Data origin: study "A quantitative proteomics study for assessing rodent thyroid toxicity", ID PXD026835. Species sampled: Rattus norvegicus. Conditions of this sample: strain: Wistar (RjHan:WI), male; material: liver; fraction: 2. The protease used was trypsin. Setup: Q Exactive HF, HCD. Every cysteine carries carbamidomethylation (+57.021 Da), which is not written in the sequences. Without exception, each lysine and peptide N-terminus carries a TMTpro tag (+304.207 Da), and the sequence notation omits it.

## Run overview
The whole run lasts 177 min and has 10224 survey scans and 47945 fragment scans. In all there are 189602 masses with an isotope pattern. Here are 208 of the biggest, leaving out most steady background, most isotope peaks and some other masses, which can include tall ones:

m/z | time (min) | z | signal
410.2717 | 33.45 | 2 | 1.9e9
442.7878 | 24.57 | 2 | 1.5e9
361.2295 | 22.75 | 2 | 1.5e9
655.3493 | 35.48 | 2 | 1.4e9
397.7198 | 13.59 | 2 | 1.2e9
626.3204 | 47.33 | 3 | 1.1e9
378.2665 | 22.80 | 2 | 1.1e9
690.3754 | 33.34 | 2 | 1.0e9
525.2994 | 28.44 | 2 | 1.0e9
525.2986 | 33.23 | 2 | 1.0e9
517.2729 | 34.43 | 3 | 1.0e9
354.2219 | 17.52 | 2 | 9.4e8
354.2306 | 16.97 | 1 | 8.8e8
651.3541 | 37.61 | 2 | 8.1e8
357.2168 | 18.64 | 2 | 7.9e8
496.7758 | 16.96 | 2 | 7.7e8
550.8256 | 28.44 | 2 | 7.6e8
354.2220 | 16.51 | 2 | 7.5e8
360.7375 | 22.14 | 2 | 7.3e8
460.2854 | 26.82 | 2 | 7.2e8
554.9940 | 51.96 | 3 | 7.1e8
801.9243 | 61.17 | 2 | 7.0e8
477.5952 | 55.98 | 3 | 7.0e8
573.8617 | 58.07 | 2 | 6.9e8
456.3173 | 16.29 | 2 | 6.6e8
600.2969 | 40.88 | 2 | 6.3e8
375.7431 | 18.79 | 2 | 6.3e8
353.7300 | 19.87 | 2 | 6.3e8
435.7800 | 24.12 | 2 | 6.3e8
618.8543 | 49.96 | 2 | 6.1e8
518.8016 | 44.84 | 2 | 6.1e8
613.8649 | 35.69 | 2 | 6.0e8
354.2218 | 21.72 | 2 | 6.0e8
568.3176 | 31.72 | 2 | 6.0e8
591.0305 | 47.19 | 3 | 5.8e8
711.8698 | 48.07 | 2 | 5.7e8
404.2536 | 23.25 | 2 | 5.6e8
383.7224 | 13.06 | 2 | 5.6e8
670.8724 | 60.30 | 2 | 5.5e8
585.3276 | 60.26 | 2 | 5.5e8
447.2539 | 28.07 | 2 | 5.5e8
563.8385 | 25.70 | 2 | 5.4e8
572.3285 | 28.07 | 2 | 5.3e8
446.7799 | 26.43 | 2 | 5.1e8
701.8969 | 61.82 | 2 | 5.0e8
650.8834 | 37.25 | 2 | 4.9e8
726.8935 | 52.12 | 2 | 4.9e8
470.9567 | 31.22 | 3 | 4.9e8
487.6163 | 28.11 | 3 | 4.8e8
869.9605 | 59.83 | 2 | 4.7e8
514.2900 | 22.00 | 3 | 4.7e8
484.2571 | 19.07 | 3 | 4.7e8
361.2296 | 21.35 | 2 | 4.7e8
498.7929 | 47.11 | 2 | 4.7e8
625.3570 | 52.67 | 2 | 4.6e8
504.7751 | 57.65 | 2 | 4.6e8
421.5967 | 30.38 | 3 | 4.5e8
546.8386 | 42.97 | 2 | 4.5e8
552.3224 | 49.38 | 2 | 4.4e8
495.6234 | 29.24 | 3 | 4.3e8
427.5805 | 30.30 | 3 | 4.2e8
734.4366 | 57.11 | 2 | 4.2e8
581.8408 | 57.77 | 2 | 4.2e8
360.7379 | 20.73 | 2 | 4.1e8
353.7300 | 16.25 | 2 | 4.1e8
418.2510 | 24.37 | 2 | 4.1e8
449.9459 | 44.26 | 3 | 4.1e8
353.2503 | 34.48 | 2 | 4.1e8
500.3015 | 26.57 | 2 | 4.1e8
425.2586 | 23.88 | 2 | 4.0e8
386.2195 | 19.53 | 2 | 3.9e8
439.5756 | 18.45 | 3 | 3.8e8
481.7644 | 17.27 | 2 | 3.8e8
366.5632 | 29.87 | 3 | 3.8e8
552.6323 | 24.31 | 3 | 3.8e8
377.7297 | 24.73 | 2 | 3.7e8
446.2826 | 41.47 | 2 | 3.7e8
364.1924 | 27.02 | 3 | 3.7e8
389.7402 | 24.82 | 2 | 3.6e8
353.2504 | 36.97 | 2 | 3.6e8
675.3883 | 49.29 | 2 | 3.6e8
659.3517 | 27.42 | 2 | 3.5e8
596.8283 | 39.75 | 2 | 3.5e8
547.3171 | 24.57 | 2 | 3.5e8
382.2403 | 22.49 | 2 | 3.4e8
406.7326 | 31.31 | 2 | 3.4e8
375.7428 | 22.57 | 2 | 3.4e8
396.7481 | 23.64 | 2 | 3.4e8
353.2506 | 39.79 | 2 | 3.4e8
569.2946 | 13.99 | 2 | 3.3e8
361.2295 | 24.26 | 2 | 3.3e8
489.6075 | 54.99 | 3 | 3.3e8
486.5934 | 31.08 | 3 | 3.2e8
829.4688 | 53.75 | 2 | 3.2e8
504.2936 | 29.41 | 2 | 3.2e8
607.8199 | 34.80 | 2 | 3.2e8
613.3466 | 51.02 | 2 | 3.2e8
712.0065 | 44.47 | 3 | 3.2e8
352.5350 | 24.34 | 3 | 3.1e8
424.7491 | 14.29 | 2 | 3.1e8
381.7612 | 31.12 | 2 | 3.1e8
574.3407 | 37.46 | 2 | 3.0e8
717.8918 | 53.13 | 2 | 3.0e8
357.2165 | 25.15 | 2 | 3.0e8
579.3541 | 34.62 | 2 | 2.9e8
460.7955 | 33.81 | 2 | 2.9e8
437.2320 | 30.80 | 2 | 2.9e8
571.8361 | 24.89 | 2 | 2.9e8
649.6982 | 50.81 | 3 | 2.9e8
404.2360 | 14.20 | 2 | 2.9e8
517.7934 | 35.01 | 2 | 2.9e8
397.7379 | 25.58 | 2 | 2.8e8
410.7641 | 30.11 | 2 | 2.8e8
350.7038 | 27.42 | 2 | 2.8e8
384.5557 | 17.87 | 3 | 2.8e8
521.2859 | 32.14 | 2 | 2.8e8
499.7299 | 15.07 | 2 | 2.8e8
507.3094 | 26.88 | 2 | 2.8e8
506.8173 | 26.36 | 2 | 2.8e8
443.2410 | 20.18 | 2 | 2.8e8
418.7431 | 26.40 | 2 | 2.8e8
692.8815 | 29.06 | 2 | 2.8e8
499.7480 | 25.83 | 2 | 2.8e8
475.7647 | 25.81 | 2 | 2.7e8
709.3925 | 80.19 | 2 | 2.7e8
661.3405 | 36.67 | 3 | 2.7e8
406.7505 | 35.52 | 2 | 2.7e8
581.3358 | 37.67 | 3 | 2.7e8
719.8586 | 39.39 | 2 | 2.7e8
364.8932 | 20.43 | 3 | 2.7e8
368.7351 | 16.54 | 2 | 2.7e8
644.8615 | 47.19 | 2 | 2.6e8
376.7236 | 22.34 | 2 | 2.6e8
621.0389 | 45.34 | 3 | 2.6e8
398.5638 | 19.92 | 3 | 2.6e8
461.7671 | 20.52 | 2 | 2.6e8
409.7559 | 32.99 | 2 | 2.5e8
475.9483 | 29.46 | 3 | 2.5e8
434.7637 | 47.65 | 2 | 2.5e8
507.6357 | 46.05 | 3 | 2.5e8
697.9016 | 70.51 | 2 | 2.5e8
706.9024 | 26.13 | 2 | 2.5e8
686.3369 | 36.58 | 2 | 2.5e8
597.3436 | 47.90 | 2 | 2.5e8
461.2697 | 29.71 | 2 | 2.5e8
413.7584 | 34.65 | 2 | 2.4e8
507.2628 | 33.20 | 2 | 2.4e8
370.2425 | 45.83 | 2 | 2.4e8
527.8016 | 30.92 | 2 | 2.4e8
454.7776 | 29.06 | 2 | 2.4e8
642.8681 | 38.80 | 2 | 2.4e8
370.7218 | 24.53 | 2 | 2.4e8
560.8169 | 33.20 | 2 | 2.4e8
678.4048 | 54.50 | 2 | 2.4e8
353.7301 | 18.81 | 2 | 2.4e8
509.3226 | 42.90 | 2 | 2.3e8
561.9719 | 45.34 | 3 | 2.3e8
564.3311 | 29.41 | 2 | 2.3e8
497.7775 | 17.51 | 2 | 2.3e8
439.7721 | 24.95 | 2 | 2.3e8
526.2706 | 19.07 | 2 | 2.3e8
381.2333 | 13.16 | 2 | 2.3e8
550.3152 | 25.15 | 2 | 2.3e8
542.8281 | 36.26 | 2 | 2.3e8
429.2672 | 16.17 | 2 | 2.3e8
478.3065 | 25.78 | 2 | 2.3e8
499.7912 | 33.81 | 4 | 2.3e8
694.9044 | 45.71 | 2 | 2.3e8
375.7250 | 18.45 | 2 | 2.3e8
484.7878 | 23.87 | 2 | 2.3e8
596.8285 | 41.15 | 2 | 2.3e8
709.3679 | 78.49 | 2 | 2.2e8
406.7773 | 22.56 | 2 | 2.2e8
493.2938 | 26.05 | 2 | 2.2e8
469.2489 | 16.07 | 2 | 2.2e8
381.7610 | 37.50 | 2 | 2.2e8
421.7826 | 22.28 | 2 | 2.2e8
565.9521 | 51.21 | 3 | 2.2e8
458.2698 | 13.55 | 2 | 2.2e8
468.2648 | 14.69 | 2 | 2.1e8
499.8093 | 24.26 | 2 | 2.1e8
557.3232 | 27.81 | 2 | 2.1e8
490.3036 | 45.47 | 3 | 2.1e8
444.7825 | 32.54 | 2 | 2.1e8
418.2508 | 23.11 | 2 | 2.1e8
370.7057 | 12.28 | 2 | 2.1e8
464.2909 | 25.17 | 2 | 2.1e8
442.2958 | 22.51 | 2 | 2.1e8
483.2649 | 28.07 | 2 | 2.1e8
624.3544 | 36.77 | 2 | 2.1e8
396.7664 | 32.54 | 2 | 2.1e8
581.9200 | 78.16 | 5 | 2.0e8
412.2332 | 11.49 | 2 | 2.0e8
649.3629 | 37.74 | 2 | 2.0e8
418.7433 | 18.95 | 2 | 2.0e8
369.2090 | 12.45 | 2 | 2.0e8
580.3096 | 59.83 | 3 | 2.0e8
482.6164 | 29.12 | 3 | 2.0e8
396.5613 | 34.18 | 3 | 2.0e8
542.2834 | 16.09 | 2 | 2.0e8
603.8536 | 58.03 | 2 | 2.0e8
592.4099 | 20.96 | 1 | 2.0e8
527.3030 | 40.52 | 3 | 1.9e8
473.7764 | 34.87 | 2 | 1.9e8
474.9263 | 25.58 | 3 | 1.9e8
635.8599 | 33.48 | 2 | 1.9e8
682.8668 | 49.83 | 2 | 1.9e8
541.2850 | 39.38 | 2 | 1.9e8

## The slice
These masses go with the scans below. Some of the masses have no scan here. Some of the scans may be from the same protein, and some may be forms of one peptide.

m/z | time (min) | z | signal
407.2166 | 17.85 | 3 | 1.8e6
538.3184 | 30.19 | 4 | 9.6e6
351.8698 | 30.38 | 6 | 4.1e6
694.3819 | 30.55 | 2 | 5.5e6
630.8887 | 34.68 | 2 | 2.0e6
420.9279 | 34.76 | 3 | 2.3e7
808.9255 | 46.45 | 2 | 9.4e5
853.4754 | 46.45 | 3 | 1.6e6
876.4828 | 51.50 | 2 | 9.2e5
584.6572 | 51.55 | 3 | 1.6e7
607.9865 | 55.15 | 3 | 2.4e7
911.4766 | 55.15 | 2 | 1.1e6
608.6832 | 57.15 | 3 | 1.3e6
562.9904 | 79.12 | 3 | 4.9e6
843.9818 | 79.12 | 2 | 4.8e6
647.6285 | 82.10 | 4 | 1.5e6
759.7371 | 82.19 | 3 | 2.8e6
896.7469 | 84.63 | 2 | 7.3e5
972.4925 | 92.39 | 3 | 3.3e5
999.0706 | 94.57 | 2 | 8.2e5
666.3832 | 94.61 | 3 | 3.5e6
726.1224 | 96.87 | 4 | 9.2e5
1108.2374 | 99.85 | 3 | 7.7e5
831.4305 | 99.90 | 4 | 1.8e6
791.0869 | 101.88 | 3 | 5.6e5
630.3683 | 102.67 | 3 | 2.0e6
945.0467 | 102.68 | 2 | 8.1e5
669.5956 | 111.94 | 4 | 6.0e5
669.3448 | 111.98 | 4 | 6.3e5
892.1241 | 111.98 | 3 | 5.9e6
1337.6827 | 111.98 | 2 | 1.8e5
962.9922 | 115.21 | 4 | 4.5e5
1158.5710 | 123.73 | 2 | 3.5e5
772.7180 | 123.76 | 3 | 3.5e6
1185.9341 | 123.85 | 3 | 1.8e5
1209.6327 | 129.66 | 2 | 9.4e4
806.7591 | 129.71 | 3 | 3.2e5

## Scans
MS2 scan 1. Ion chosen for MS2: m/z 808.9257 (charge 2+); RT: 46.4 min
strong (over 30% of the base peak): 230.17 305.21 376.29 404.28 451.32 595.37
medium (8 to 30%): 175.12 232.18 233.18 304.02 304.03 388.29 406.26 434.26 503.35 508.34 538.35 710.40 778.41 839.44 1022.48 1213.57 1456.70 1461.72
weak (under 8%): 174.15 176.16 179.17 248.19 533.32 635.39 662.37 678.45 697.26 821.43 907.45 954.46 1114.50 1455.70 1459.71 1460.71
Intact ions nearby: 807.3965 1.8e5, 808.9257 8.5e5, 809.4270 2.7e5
Possible sequences:
1. VVCDEN[+0.9840]GSK, probability 99%
Peak labels: 305.21 is intact tag, 376.29 is a1, 404.28 is b1, 451.32 is y1, 503.35 is b2, 538.35 is y2, 595.37 is y3, 635.39 is a3, 710.40 is y4, 778.41 is b4, 821.43 is y5-H2O, 839.44 is y5, 907.45 is b5, 954.46 is y6, 1022.48 is b6, 1114.50 is y7, 1213.57 is y8

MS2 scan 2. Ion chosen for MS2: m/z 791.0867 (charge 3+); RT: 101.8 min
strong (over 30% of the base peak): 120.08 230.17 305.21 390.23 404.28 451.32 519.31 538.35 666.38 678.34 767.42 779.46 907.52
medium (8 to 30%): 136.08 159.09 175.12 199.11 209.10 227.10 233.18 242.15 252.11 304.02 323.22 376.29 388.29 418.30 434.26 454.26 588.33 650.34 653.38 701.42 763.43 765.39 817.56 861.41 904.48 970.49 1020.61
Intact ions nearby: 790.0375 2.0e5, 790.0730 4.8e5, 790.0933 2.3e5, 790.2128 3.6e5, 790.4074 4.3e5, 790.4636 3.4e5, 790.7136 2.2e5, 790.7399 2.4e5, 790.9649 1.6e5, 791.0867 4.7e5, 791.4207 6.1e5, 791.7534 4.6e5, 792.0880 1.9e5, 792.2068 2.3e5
Possible sequences:
1. VDFLQLMMNAHNDSK, probability 99%
Peak labels: 120.08 is immonium F, 209.10 is internal AH, 242.15 is internal LQ, 252.11 is internal HN, 305.21 is intact tag, 376.29 is a1, 404.28 is b1, 451.32 is y1, 519.31 is b2, 538.35 is y2, 653.38 is y3, 666.38 is b3, 767.42 is y4, 779.46 is b4, 904.48 is y5, 907.52 is b5, 1020.61 is b6

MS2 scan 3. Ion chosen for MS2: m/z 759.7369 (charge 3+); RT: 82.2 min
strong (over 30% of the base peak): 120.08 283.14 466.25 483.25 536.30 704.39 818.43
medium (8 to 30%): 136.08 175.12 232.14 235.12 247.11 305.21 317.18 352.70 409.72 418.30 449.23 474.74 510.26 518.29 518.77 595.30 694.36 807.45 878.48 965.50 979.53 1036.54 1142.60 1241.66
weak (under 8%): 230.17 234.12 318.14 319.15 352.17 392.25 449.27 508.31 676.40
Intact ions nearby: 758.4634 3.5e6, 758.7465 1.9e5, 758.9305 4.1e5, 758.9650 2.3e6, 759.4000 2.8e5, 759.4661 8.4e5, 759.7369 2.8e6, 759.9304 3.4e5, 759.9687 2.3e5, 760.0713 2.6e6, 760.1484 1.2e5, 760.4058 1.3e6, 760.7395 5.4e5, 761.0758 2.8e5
Possible sequences:
1. SGSPANFAVYTALVEPHGR, probability 99%
Peak labels: 120.08 is immonium F, 136.08 is immonium Y, 175.12 is y1, 232.14 is y2, 235.12 is internal PH, 283.14 is internal PAN, 305.21 is intact tag, 352.17 is y3-NH3, 392.25 is b1, 449.23 is y4-NH3, 449.27 is b2, 466.25 is y4, 508.31 is a3, 518.29 is b3-H2O, 536.30 is b3, 595.30 is y5, 676.40 is a5, 694.36 is y6, 704.39 is b5, 807.45 is y7, 818.43 is b6, 878.48 is y8, 965.50 is b7, 979.53 is y9, 1036.54 is b8, 1142.60 is y10, 1241.66 is y11

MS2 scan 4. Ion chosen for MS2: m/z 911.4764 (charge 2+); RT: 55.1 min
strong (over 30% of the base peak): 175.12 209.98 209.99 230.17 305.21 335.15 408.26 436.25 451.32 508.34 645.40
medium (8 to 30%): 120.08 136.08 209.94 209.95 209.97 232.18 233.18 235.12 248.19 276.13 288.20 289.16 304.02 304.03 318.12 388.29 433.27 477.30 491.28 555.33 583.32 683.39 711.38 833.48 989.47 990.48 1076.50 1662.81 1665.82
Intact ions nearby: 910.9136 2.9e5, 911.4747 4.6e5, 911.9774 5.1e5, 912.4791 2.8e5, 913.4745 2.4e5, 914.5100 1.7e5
Possible sequences:
1. MFQYDSTHGK, probability 99%
Peak labels: 120.08 is immonium F, 136.08 is immonium Y, 305.21 is intact tag, 408.26 is a1, 436.25 is b1, 451.32 is y1, 508.34 is y2, 555.33 is a2, 583.32 is b2, 645.40 is y3, 683.39 is a3, 711.38 is b3, 833.48 is y5, 989.47 is b5, 990.48 is b5 iso1, 1076.50 is b6

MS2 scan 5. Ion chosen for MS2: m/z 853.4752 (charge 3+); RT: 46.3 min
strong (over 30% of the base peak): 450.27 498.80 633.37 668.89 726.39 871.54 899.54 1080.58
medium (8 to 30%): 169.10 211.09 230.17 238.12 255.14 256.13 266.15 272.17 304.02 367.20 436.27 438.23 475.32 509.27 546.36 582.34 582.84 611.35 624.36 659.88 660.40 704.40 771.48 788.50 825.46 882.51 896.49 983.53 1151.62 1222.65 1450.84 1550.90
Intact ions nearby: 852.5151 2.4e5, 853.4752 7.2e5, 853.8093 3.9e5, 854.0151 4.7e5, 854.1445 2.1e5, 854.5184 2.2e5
Possible sequences:
1. RAPAAQPPATAAAPSAVGSPAAAPR, probability 99%
Peak labels: 169.10 is internal AP, 238.12 is internal APS-H2O, 255.14 is y2-NH3, 256.13 is internal APS, 266.15 is internal PPA, 272.17 is y2, 367.20 is internal PPAT, 438.23 is internal PPATA, 450.27 is b6 2+, 498.80 is b7 2+, 509.27 is internal PPATAA, 582.34 is y6, 582.84 is b9 2+, 624.36 is b10-H2O 2+, 633.37 is b10 2+, 659.88 is b11-H2O 2+, 668.89 is b11 2+, 704.40 is b12 2+, 726.39 is y8, 771.48 is b5, 825.46 is y9, 871.54 is a6, 882.51 is b6-NH3, 896.49 is y10, 899.54 is b6, 983.53 is y11, 1080.58 is y12, 1151.62 is y13, 1222.65 is y14

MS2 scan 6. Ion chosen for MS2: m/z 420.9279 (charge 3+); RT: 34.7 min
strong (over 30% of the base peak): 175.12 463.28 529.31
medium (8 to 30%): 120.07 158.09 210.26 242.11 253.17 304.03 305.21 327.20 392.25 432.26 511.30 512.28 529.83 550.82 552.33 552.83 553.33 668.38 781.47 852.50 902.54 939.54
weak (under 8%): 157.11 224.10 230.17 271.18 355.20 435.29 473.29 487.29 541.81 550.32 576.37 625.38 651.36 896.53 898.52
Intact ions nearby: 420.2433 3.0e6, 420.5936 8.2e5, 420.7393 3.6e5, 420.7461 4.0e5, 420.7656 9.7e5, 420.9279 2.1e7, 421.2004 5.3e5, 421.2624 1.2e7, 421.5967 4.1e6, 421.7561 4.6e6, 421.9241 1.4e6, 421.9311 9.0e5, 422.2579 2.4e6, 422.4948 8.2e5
Possible sequences:
1. SALRPSGLR, probability 99%
Peak labels: 157.11 is y1-H2O, 158.09 is y1-NH3, 175.12 is y1, 224.10 is internal PSG-H2O, 242.11 is internal PSG, 271.18 is y2-NH3, 305.21 is intact tag, 355.20 is internal PSGL, 392.25 is b1, 432.26 is y4, 435.29 is a2, 463.28 is b2, 487.29 is b7 2+, 511.30 is y5-H2O, 512.28 is y5-NH3, 529.31 is y5, 576.37 is b3, 668.38 is y6-NH3, 781.47 is y7-NH3, 852.50 is y8-NH3

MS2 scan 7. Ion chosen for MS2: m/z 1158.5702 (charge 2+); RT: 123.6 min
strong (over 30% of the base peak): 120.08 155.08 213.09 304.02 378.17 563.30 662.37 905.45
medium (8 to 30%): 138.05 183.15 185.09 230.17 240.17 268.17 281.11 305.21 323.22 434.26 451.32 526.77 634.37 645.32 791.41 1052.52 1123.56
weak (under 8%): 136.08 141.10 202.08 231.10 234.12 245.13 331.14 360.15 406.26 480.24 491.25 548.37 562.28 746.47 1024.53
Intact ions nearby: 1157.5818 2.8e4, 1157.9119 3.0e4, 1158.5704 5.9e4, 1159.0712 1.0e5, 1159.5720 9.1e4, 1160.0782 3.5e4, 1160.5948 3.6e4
Possible sequences:
1. EEVENFASNFSLPGLPDF, probability 99%
Peak labels: 120.08 is immonium F, 155.08 is internal PG, 185.09 is internal PD-CO, 202.08 is internal SN, 213.09 is internal PD, 268.17 is internal LPG, 281.11 is y2, 305.21 is intact tag, 360.15 is y3-H2O, 378.17 is y3, 406.26 is a1, 434.26 is b1, 480.24 is internal PGLPD, 491.25 is y4, 563.30 is b2, 634.37 is a3, 645.32 is y6, 662.37 is b3, 791.41 is b4, 905.45 is b5, 1024.53 is a6, 1052.52 is b6, 1123.56 is b7

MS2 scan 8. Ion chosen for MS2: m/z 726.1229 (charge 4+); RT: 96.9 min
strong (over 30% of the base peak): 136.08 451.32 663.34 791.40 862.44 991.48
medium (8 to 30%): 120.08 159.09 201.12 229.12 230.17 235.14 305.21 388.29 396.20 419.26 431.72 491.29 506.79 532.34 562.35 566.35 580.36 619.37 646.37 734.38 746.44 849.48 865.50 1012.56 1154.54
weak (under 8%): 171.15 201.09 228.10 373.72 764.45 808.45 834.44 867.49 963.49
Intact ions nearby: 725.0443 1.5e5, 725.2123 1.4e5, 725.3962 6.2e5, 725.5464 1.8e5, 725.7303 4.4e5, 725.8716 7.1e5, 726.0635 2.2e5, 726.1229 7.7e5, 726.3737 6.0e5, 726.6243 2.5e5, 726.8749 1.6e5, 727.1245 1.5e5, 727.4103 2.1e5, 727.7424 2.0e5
Possible sequences:
1. WGDAGAEYVVESTGIFTTMEK at M+2, probability 50%
2. anything else, probability 50%
Peak labels: 120.08 is immonium F, 136.08 is immonium Y, 159.09 is immonium W, 201.09 is internal AE, 201.12 is internal VE-CO, 229.12 is internal VE, 305.21 is intact tag, 451.32 is y1, 491.29 is b1, 562.35 is y2-H2O, 580.36 is y2, 663.34 is b3, 734.38 is b4, 791.40 is b5, 834.44 is a6, 862.44 is b6, 963.49 is a7, 991.48 is b7, 1154.54 is b8

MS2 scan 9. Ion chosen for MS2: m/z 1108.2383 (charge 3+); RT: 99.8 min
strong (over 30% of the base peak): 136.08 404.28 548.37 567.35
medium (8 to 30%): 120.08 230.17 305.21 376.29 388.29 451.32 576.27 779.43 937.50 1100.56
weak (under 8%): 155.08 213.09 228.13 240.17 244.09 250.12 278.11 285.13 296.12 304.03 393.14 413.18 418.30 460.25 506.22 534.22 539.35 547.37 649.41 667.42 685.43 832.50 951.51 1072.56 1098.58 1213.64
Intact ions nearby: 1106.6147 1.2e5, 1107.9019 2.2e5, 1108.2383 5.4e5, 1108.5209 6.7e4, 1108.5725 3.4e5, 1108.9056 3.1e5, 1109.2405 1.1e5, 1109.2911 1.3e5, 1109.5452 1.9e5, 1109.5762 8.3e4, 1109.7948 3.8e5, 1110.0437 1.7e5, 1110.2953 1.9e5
Possible sequences:
1. VYPDTGYINYDQLEENASLFHPK at M+1, probability 90%
Peak labels: 120.08 is immonium F, 136.08 is immonium Y, 213.09 is internal PD, 228.13 is internal IN, 244.09 is internal DQ, 250.12 is internal NY-CO, 278.11 is internal NY, 285.13 is internal FH, 305.21 is intact tag, 376.29 is a1, 393.14 is internal NYD, 404.28 is b1, 451.32 is y1, 506.22 is internal INYD, 534.22 is internal PDTGY, 539.35 is a2, 548.37 is y2, 567.35 is b2, 667.42 is y3-H2O, 685.43 is y3, 779.43 is b4, 832.50 is y4, 937.50 is b6, 1072.56 is a7, 1100.56 is b7, 1213.64 is b8

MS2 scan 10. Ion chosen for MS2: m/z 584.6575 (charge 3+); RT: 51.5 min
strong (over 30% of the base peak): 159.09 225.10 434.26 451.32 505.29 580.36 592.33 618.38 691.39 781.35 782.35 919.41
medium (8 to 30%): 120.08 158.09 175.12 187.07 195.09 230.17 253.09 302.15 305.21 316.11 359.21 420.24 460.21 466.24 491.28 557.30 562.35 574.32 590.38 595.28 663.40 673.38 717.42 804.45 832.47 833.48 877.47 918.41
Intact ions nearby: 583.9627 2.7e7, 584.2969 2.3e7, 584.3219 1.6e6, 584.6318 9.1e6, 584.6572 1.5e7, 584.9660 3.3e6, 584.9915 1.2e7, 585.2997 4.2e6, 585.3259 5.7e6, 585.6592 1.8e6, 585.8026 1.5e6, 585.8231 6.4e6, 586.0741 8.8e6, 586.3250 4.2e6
Possible sequences:
1. DATVWASHEK, probability 99%
Peak labels: 159.09 is immonium W, 225.10 is internal SH, 305.21 is intact tag, 359.21 is y3 2+, 420.24 is b1, 451.32 is y1, 491.28 is b2, 562.35 is y2-H2O, 574.32 is b3-H2O, 580.36 is y2, 592.33 is b3, 663.40 is a4, 673.38 is b4-H2O, 691.39 is b4, 717.42 is y3, 804.45 is y4, 877.47 is b5
Likely interfering peptide: EALVDHGEEFSGR (3+, m/z 583.96): 175.12 is y1, 466.24 is y4, 505.29 is b2, 595.28 is y5, 618.38 is b3, 781.35 is y7, 832.47 is b5, 918.41 is y8

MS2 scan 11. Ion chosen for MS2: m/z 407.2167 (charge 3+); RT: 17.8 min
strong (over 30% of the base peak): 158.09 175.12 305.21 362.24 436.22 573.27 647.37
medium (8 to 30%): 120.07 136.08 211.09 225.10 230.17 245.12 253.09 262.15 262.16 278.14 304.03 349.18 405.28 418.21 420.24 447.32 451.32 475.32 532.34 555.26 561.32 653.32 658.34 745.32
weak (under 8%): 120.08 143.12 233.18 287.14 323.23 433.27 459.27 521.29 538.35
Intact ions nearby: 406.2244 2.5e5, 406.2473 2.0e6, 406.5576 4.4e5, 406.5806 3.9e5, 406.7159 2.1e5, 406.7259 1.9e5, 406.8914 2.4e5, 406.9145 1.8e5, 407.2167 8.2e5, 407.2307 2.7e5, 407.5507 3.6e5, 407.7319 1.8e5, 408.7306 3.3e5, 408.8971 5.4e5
Possible sequences:
1. GLGDHSSSR, probability 99%
Peak labels: 158.09 is y1-NH3, 175.12 is y1, 225.10 is internal HS, 245.12 is y2-NH3, 253.09 is internal DH, 262.15 is y2, 278.14 is y5-H2O 2+, 287.14 is y5 2+, 305.21 is intact tag, 349.18 is y3, 362.24 is b1, 418.21 is y4-H2O, 436.22 is y4, 447.32 is a2, 475.32 is b2, 532.34 is b3, 555.26 is y5-H2O, 573.27 is y5, 647.37 is b4, 745.32 is y7

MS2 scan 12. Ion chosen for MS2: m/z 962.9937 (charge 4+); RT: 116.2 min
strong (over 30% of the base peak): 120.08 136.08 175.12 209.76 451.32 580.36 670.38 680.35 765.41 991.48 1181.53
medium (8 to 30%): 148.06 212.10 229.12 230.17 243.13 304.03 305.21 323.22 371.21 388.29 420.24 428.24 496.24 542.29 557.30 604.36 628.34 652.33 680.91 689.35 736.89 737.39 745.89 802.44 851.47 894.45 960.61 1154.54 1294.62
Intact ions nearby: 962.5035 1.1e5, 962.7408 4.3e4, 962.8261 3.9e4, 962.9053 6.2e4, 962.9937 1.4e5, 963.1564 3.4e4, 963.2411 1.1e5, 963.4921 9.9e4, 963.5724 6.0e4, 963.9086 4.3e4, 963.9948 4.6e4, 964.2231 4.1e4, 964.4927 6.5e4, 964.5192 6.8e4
Possible sequences:
1. WGDAGAEYVM[+15.9949]ESTGSFTTM[+15.9949]EKTGAHLK, probability 60%
2. anything else, probability 40%
Peak labels: 120.08 is immonium F, 136.08 is immonium Y, 305.21 is intact tag, 451.32 is y1, 991.48 is b7, 1154.54 is b8

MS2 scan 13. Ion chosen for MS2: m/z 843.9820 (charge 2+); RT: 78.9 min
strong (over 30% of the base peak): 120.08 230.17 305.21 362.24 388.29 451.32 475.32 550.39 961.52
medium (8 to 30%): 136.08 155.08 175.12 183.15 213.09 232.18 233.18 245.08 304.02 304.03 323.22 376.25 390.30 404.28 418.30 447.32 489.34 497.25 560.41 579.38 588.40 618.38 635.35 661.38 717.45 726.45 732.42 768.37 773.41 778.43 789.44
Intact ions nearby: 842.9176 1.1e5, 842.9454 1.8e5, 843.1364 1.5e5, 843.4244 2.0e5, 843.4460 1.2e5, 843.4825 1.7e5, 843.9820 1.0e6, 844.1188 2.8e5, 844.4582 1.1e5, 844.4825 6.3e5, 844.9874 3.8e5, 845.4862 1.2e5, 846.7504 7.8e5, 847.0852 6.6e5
Possible sequences:
1. GLLEEDFQK, probability 99%
Peak labels: 120.08 is immonium F, 245.08 is internal ED, 305.21 is intact tag, 362.24 is b1, 447.32 is a2, 451.32 is y1, 475.32 is b2, 560.41 is a3, 579.38 is y2, 588.40 is b3, 717.45 is b4, 726.45 is y3, 961.52 is b6

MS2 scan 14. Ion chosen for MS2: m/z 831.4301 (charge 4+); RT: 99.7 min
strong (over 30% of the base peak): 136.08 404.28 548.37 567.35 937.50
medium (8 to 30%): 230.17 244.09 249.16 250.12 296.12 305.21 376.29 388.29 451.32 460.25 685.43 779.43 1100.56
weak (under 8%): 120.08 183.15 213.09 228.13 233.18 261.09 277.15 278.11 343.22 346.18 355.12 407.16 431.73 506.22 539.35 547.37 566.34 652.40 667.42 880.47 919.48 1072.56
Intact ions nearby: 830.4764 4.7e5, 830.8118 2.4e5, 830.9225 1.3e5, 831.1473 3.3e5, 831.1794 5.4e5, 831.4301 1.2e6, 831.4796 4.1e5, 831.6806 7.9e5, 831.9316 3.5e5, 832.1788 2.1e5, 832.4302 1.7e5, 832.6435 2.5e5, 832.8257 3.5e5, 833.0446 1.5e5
Possible sequences:
1. VYPDTGYINYDQLEENASLFHPK at M+1, probability 90%
Peak labels: 120.08 is immonium F, 136.08 is immonium Y, 213.09 is internal PD, 228.13 is internal IN, 244.09 is internal DQ, 249.16 is internal YI-CO, 250.12 is internal NY-CO, 277.15 is internal YI, 278.11 is internal NY, 305.21 is intact tag, 343.22 is y3 2+, 376.29 is a1, 404.28 is b1, 407.16 is internal YDQ, 451.32 is y1, 506.22 is internal INYD, 539.35 is a2, 548.37 is y2, 567.35 is b2, 667.42 is y3-H2O, 685.43 is y3, 779.43 is b4, 880.47 is b5, 919.48 is b6-H2O, 937.50 is b6, 1072.56 is a7, 1100.56 is b7

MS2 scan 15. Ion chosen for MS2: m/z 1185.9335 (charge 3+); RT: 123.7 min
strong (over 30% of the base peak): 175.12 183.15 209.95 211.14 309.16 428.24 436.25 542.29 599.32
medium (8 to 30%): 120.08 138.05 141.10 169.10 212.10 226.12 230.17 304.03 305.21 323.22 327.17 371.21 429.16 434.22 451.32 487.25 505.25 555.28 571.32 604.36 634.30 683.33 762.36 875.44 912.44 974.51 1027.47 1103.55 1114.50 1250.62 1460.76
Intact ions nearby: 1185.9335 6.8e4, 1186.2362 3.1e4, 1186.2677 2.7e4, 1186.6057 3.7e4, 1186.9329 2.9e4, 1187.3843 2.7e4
Possible sequences: unidentified

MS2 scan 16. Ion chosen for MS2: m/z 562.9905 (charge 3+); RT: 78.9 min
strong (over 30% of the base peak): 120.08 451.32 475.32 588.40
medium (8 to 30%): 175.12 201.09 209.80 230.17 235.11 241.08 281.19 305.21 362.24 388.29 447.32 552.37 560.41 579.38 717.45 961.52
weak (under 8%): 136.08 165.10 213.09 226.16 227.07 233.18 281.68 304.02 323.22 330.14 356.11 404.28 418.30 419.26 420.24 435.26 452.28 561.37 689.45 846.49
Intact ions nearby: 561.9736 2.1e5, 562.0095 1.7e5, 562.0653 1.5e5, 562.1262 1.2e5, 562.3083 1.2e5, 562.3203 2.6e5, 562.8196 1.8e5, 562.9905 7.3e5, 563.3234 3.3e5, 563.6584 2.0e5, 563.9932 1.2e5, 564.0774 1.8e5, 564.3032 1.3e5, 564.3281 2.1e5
The same neutral mass as scan 13, at another charge and at about the same time. Recurring here: scan 13's b1, b2, b3, b4, b6, y1 and y2.
Possible sequences:
1. GLLEEDFQK, probability 99%
Peak labels: 120.08 is immonium F, 226.16 is y1 2+, 281.68 is y2-NH3 2+, 305.21 is intact tag, 362.24 is b1, 447.32 is a2, 451.32 is y1, 475.32 is b2, 560.41 is a3, 561.37 is y2-H2O, 579.38 is y2, 588.40 is b3, 689.45 is a4, 717.45 is b4, 846.49 is b5, 961.52 is b6

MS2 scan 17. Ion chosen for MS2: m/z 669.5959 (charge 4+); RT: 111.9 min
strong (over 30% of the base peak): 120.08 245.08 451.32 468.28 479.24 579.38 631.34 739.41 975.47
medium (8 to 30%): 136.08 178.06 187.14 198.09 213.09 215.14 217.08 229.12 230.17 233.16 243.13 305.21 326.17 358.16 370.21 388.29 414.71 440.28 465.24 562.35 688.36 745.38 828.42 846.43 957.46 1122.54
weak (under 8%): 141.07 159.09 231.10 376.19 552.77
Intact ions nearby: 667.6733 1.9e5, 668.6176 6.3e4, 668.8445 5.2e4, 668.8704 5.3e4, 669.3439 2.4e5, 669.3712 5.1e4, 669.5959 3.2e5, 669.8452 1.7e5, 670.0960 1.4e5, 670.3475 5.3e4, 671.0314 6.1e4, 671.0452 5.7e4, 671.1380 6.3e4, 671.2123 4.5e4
Possible sequences:
1. YYGGTEFIDELETLCQK at M+1, probability 99%
Peak labels: 120.08 is immonium F, 136.08 is immonium Y, 187.14 is internal TL-CO, 213.09 is internal TE-H2O, 215.14 is internal TL, 217.08 is internal DE-CO, 229.12 is internal ID, 231.10 is internal TE, 243.13 is internal EL, 245.08 is internal DE, 305.21 is intact tag, 358.16 is internal IDE, 370.21 is y3 2+, 376.19 is internal FID, 440.28 is a1, 451.32 is y1, 468.28 is b1, 562.35 is y2-NH3, 579.38 is y2, 631.34 is b2, 688.36 is b3, 739.41 is y3, 745.38 is b4, 828.42 is b5-H2O, 846.43 is b5, 957.46 is b6-H2O, 975.47 is b6, 1122.54 is b7

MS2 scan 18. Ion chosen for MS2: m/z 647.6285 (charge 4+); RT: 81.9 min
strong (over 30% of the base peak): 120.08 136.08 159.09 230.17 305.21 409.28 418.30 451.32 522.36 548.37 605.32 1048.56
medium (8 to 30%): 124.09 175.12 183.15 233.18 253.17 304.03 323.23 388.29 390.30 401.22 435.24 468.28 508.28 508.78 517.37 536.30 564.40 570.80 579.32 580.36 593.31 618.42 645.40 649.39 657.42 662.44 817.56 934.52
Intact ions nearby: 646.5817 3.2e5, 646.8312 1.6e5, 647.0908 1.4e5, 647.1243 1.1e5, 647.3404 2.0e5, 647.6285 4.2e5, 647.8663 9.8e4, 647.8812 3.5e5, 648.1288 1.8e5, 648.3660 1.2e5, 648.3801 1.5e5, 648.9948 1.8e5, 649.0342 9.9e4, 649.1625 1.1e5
Possible sequences:
1. IVTGGSDNHLILMDLRPK, probability 99%
Peak labels: 305.21 is intact tag, 390.30 is a1, 409.28 is y4 2+, 418.30 is b1, 451.32 is y1, 517.37 is b2, 548.37 is y2, 593.31 is b9 2+, 618.42 is b3, 645.40 is y8 2+, 657.42 is b4-H2O, 817.56 is y4, 934.52 is b7, 1048.56 is b8

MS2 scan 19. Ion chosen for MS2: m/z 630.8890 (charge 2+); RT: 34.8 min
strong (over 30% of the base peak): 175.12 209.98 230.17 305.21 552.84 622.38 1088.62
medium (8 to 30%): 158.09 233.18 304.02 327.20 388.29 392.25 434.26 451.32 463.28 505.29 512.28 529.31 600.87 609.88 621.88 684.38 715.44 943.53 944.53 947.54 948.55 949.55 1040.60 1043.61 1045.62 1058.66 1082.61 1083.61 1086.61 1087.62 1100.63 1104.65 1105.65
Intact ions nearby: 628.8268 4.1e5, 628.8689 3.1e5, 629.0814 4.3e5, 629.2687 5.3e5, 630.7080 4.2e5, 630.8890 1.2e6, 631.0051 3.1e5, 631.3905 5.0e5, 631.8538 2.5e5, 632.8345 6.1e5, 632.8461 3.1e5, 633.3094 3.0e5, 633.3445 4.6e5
The same neutral mass as scan 6, in a different charge state and at about the same time. The peaks in common include scan 6's b1, b2, y1 and y5.
Possible sequences:
1. SALRPSGLR, probability 99%
Peak labels: 158.09 is y1-NH3, 175.12 is y1, 305.21 is intact tag, 392.25 is b1, 463.28 is b2, 512.28 is y5-NH3, 529.31 is y5, 621.88 is p-H2O 2+, 622.38 is p-NH3 2+, 715.44 is b4-NH3

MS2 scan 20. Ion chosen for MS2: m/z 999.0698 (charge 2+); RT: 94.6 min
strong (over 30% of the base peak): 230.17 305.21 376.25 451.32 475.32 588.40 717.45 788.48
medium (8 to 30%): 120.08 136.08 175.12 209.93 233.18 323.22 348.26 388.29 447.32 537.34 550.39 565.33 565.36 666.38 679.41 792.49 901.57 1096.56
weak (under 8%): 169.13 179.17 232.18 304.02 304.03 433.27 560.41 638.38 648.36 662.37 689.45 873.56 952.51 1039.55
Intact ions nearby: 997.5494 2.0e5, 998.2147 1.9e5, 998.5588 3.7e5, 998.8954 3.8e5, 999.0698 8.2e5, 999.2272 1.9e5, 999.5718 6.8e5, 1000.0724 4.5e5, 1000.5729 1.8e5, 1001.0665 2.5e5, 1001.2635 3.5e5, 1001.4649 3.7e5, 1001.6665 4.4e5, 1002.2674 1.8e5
Possible sequences:
1. AVLEALGSCLNNK, probability 99%
Peak labels: 305.21 is intact tag, 348.26 is a1, 376.25 is b1, 447.32 is a2, 451.32 is y1, 475.32 is b2, 560.41 is a3, 565.36 is y2, 588.40 is b3, 662.37 is y3-NH3, 679.41 is y3, 689.45 is a4, 717.45 is b4, 788.48 is b5, 792.49 is y4, 901.57 is b6, 1039.55 is y6

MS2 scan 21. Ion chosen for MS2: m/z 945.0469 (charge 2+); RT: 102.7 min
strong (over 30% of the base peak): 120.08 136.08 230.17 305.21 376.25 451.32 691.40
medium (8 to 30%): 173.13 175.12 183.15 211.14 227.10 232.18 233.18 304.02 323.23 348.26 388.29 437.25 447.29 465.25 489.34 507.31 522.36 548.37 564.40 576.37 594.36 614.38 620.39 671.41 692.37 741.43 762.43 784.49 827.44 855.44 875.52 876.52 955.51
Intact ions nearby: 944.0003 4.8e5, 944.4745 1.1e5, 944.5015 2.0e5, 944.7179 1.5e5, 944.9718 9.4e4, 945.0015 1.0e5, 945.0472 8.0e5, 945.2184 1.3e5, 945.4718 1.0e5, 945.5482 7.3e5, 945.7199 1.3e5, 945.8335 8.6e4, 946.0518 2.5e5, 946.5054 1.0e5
Possible sequences:
1. ALSDALTELGYK, probability 99%
Peak labels: 136.08 is immonium Y, 305.21 is intact tag, 348.26 is a1, 376.25 is b1, 451.32 is y1, 489.34 is b2, 548.37 is a3, 576.37 is b3, 614.38 is y2, 671.41 is y3, 691.40 is b4, 692.37 is y10-NH3 2+, 762.43 is b5, 784.49 is y4, 875.52 is b6, 876.52 is b6 iso1

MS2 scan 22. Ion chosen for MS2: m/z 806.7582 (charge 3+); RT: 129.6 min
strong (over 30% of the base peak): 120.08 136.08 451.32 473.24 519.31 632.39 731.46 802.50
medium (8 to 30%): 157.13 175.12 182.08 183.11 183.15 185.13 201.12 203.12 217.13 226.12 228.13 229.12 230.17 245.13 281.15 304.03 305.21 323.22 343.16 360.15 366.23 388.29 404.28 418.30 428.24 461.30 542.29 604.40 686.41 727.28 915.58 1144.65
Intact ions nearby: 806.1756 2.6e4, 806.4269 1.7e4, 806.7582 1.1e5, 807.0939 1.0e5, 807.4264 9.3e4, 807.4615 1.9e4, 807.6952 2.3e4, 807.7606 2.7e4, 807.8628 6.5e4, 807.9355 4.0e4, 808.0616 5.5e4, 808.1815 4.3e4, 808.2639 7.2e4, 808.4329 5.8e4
Possible sequences:
1. VDIVAINDPFIDLNYMVY, probability 99%
Peak labels: 120.08 is immonium F, 136.08 is immonium Y, 157.13 is internal AI-CO, 182.08 is y1, 185.13 is internal AI, 201.12 is internal DI-CO, 217.13 is internal PF-CO, 228.13 is internal IN, 229.12 is internal DI, 245.13 is internal PF, 281.15 is y2, 305.21 is intact tag, 343.16 is internal IND, 360.15 is internal DPF, 404.28 is b1, 473.24 is internal DPFI, 519.31 is b2, 604.40 is a3, 632.39 is b3, 731.46 is b4, 802.50 is b5, 915.58 is b6, 1144.65 is b8

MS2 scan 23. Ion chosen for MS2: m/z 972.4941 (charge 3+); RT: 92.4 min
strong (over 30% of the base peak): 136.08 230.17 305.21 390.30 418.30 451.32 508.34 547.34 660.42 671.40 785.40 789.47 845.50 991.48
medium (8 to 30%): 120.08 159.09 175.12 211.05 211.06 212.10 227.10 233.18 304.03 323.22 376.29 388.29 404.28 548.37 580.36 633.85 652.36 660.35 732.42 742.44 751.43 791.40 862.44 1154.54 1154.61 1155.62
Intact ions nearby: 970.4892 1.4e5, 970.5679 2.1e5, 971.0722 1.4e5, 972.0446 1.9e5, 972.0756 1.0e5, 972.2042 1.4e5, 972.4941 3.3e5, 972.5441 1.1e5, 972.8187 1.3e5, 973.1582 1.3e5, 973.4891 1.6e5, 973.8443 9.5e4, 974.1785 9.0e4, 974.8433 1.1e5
Possible sequences:
1. WGDAGAEYVVESTGIFTTM[+15.9949]EK, probability 90%
Peak labels: 120.08 is immonium F, 136.08 is immonium Y, 159.09 is immonium W, 305.21 is intact tag, 451.32 is y1, 580.36 is y2, 791.40 is b5, 862.44 is b6, 991.48 is b7, 1154.54 is b8

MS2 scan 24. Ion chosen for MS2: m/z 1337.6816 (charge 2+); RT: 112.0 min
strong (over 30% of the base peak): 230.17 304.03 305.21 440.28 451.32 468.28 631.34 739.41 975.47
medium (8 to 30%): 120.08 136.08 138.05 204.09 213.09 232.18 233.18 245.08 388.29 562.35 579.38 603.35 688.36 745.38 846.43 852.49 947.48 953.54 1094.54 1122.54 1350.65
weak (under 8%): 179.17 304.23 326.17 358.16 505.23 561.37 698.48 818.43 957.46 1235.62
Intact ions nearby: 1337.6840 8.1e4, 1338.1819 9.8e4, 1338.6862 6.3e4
Possible sequences:
1. YYGGTEFIDELETLCQK, probability 99%
Peak labels: 120.08 is immonium F, 136.08 is immonium Y, 245.08 is internal DE, 305.21 is intact tag, 358.16 is internal IDE, 440.28 is a1, 451.32 is y1, 468.28 is b1, 505.23 is internal EFID, 561.37 is y2-H2O, 562.35 is y2-NH3, 579.38 is y2, 603.35 is a2, 631.34 is b2, 688.36 is b3, 739.41 is y3, 745.38 is b4, 818.43 is a5, 846.43 is b5, 852.49 is y4, 947.48 is a6, 953.54 is y5, 957.46 is b6-H2O, 975.47 is b6, 1094.54 is a7, 1122.54 is b7, 1235.62 is b8, 1350.65 is b9

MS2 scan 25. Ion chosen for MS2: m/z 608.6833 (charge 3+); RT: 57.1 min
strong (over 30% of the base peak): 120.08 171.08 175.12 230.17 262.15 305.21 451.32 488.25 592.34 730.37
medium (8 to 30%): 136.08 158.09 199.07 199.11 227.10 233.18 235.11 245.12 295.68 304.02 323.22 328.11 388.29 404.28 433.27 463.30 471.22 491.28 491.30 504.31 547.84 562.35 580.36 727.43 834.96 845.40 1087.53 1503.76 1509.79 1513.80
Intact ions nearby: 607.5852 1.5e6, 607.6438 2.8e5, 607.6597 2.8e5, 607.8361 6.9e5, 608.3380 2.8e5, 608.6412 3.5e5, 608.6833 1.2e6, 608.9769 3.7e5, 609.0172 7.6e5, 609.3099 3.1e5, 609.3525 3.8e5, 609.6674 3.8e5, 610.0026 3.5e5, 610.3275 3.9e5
Possible sequences:
1. KLEDLEPESR, probability 99%
Peak labels: 158.09 is y1-NH3, 175.12 is y1, 245.12 is y2-NH3, 262.15 is y2, 305.21 is intact tag, 471.22 is y4-NH3, 488.25 is y4, 547.84 is b4 2+, 730.37 is y6, 845.40 is y7, 1087.53 is y9

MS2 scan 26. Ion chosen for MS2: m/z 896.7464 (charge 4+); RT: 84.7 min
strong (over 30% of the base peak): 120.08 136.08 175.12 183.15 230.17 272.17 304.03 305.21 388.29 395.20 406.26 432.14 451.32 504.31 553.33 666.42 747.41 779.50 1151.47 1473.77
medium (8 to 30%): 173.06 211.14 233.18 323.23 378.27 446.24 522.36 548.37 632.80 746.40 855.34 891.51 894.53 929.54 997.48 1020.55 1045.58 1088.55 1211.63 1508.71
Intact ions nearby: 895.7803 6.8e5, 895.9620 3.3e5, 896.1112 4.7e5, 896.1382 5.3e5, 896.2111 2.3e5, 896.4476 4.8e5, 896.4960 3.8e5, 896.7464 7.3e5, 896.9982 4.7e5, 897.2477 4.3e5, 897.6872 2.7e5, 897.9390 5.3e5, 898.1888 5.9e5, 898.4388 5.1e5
Possible sequences:
1. TPQDAEKDPSKPEQVEAQALSVFR at M+1, probability 90%
Peak labels: 120.08 is immonium F, 175.12 is y1, 305.21 is intact tag, 378.27 is a1, 406.26 is b1, 746.40 is b4, 747.41 is b8 2+, 891.51 is y8, 1020.55 is y9, 1045.58 is y16 2+, 1473.77 is y13

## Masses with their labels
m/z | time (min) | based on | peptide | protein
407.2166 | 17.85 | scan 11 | GLGDHSSSR | Sorbs2
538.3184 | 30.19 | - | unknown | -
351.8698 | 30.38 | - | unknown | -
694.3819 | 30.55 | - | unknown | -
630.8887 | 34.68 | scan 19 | SALRPSGLR | Shmt1
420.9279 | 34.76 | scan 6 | SALRPSGLR | Shmt1
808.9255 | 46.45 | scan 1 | VVCDEN[+0.9840]GSK | Pabpc1
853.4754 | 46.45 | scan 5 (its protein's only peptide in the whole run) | RAPAAQPPATAAAPSAVGSPAAAPR | Zbed5 (rests on one peptide)
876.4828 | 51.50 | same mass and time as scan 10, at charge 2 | DATVWASHEK | Shmt1
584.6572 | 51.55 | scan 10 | DATVWASHEK | Shmt1
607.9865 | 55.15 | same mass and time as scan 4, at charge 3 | MFQYDSTHGK | Gapdh
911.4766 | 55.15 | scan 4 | MFQYDSTHGK | Gapdh
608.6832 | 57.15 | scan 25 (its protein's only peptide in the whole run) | KLEDLEPESR | Mrpl54 (rests on one peptide)
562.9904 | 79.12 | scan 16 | GLLEEDFQK | Shmt1
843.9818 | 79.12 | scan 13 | GLLEEDFQK | Shmt1
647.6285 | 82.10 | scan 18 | IVTGGSDNHLILMDLRPK | Shmt1
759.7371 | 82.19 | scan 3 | SGSPANFAVYTALVEPHGR | Shmt1
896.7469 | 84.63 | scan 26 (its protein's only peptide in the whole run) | TPQDAEKDPSKPEQVEAQALSVFR at M+1 | Plin3 (rests on one peptide)
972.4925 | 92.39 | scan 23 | WGDAGAEYVVESTGIFTTM[+15.9949]EK | a variant or close relative of Gapdh
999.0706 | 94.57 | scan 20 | AVLEALGSCLNNK | Shmt1
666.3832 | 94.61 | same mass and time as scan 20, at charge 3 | AVLEALGSCLNNK | Shmt1
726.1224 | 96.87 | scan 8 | WGDAGAEYVVESTGIFTTMEK at M+2 (uncertain) | a variant or close relative of Gapdh, if the peptide is right
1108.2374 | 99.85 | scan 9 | VYPDTGYINYDQLEENASLFHPK at M+1 | Shmt1
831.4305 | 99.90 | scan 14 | VYPDTGYINYDQLEENASLFHPK at M+1 | Shmt1
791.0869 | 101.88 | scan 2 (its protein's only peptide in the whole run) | VDFLQLMMNAHNDSK | Cyp3a1 (rests on one peptide)
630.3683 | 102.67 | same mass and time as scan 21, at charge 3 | ALSDALTELGYK | Shmt1
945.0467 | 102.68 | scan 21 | ALSDALTELGYK | Shmt1
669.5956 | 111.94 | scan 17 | YYGGTEFIDELETLCQK at M+1 | Shmt1
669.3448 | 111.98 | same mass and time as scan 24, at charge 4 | YYGGTEFIDELETLCQK | Shmt1
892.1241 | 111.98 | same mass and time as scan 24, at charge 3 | YYGGTEFIDELETLCQK | Shmt1
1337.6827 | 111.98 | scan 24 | YYGGTEFIDELETLCQK | Shmt1
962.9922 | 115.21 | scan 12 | WGDAGAEYVM[+15.9949]ESTGSFTTM[+15.9949]EKTGAHLK (uncertain) | a variant or close relative of Gapdh, if the peptide is right
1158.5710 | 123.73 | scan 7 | EEVENFASNFSLPGLPDF | Shmt1
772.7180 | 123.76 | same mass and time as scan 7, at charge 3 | EEVENFASNFSLPGLPDF | Shmt1
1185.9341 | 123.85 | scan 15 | unknown | -
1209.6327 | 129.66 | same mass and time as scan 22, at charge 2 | VDIVAINDPFIDLNYMVY | Gapdh
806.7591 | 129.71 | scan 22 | VDIVAINDPFIDLNYMVY | Gapdh

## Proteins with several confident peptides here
- Scans 3, 6, 7, 9, 10, 13, 14, 16, 17, 18, 19, 20, 21 and 24: 10 peptides of Serine hydroxymethyltransferase (Shmt1, Q6TXG7). These scans cover residues 208-217, 257-269, 279-295, 316-334, 371-393, 534-563, 591-599, 609-617 and 664-681 of its 681 residues.
- Scans 4, 22 and 23: 3 peptides of Glyceraldehyde-3-phosphate dehydrogenase (Gapdh, P04797) or of its close relatives. Scans 8 and 12 may belong here too.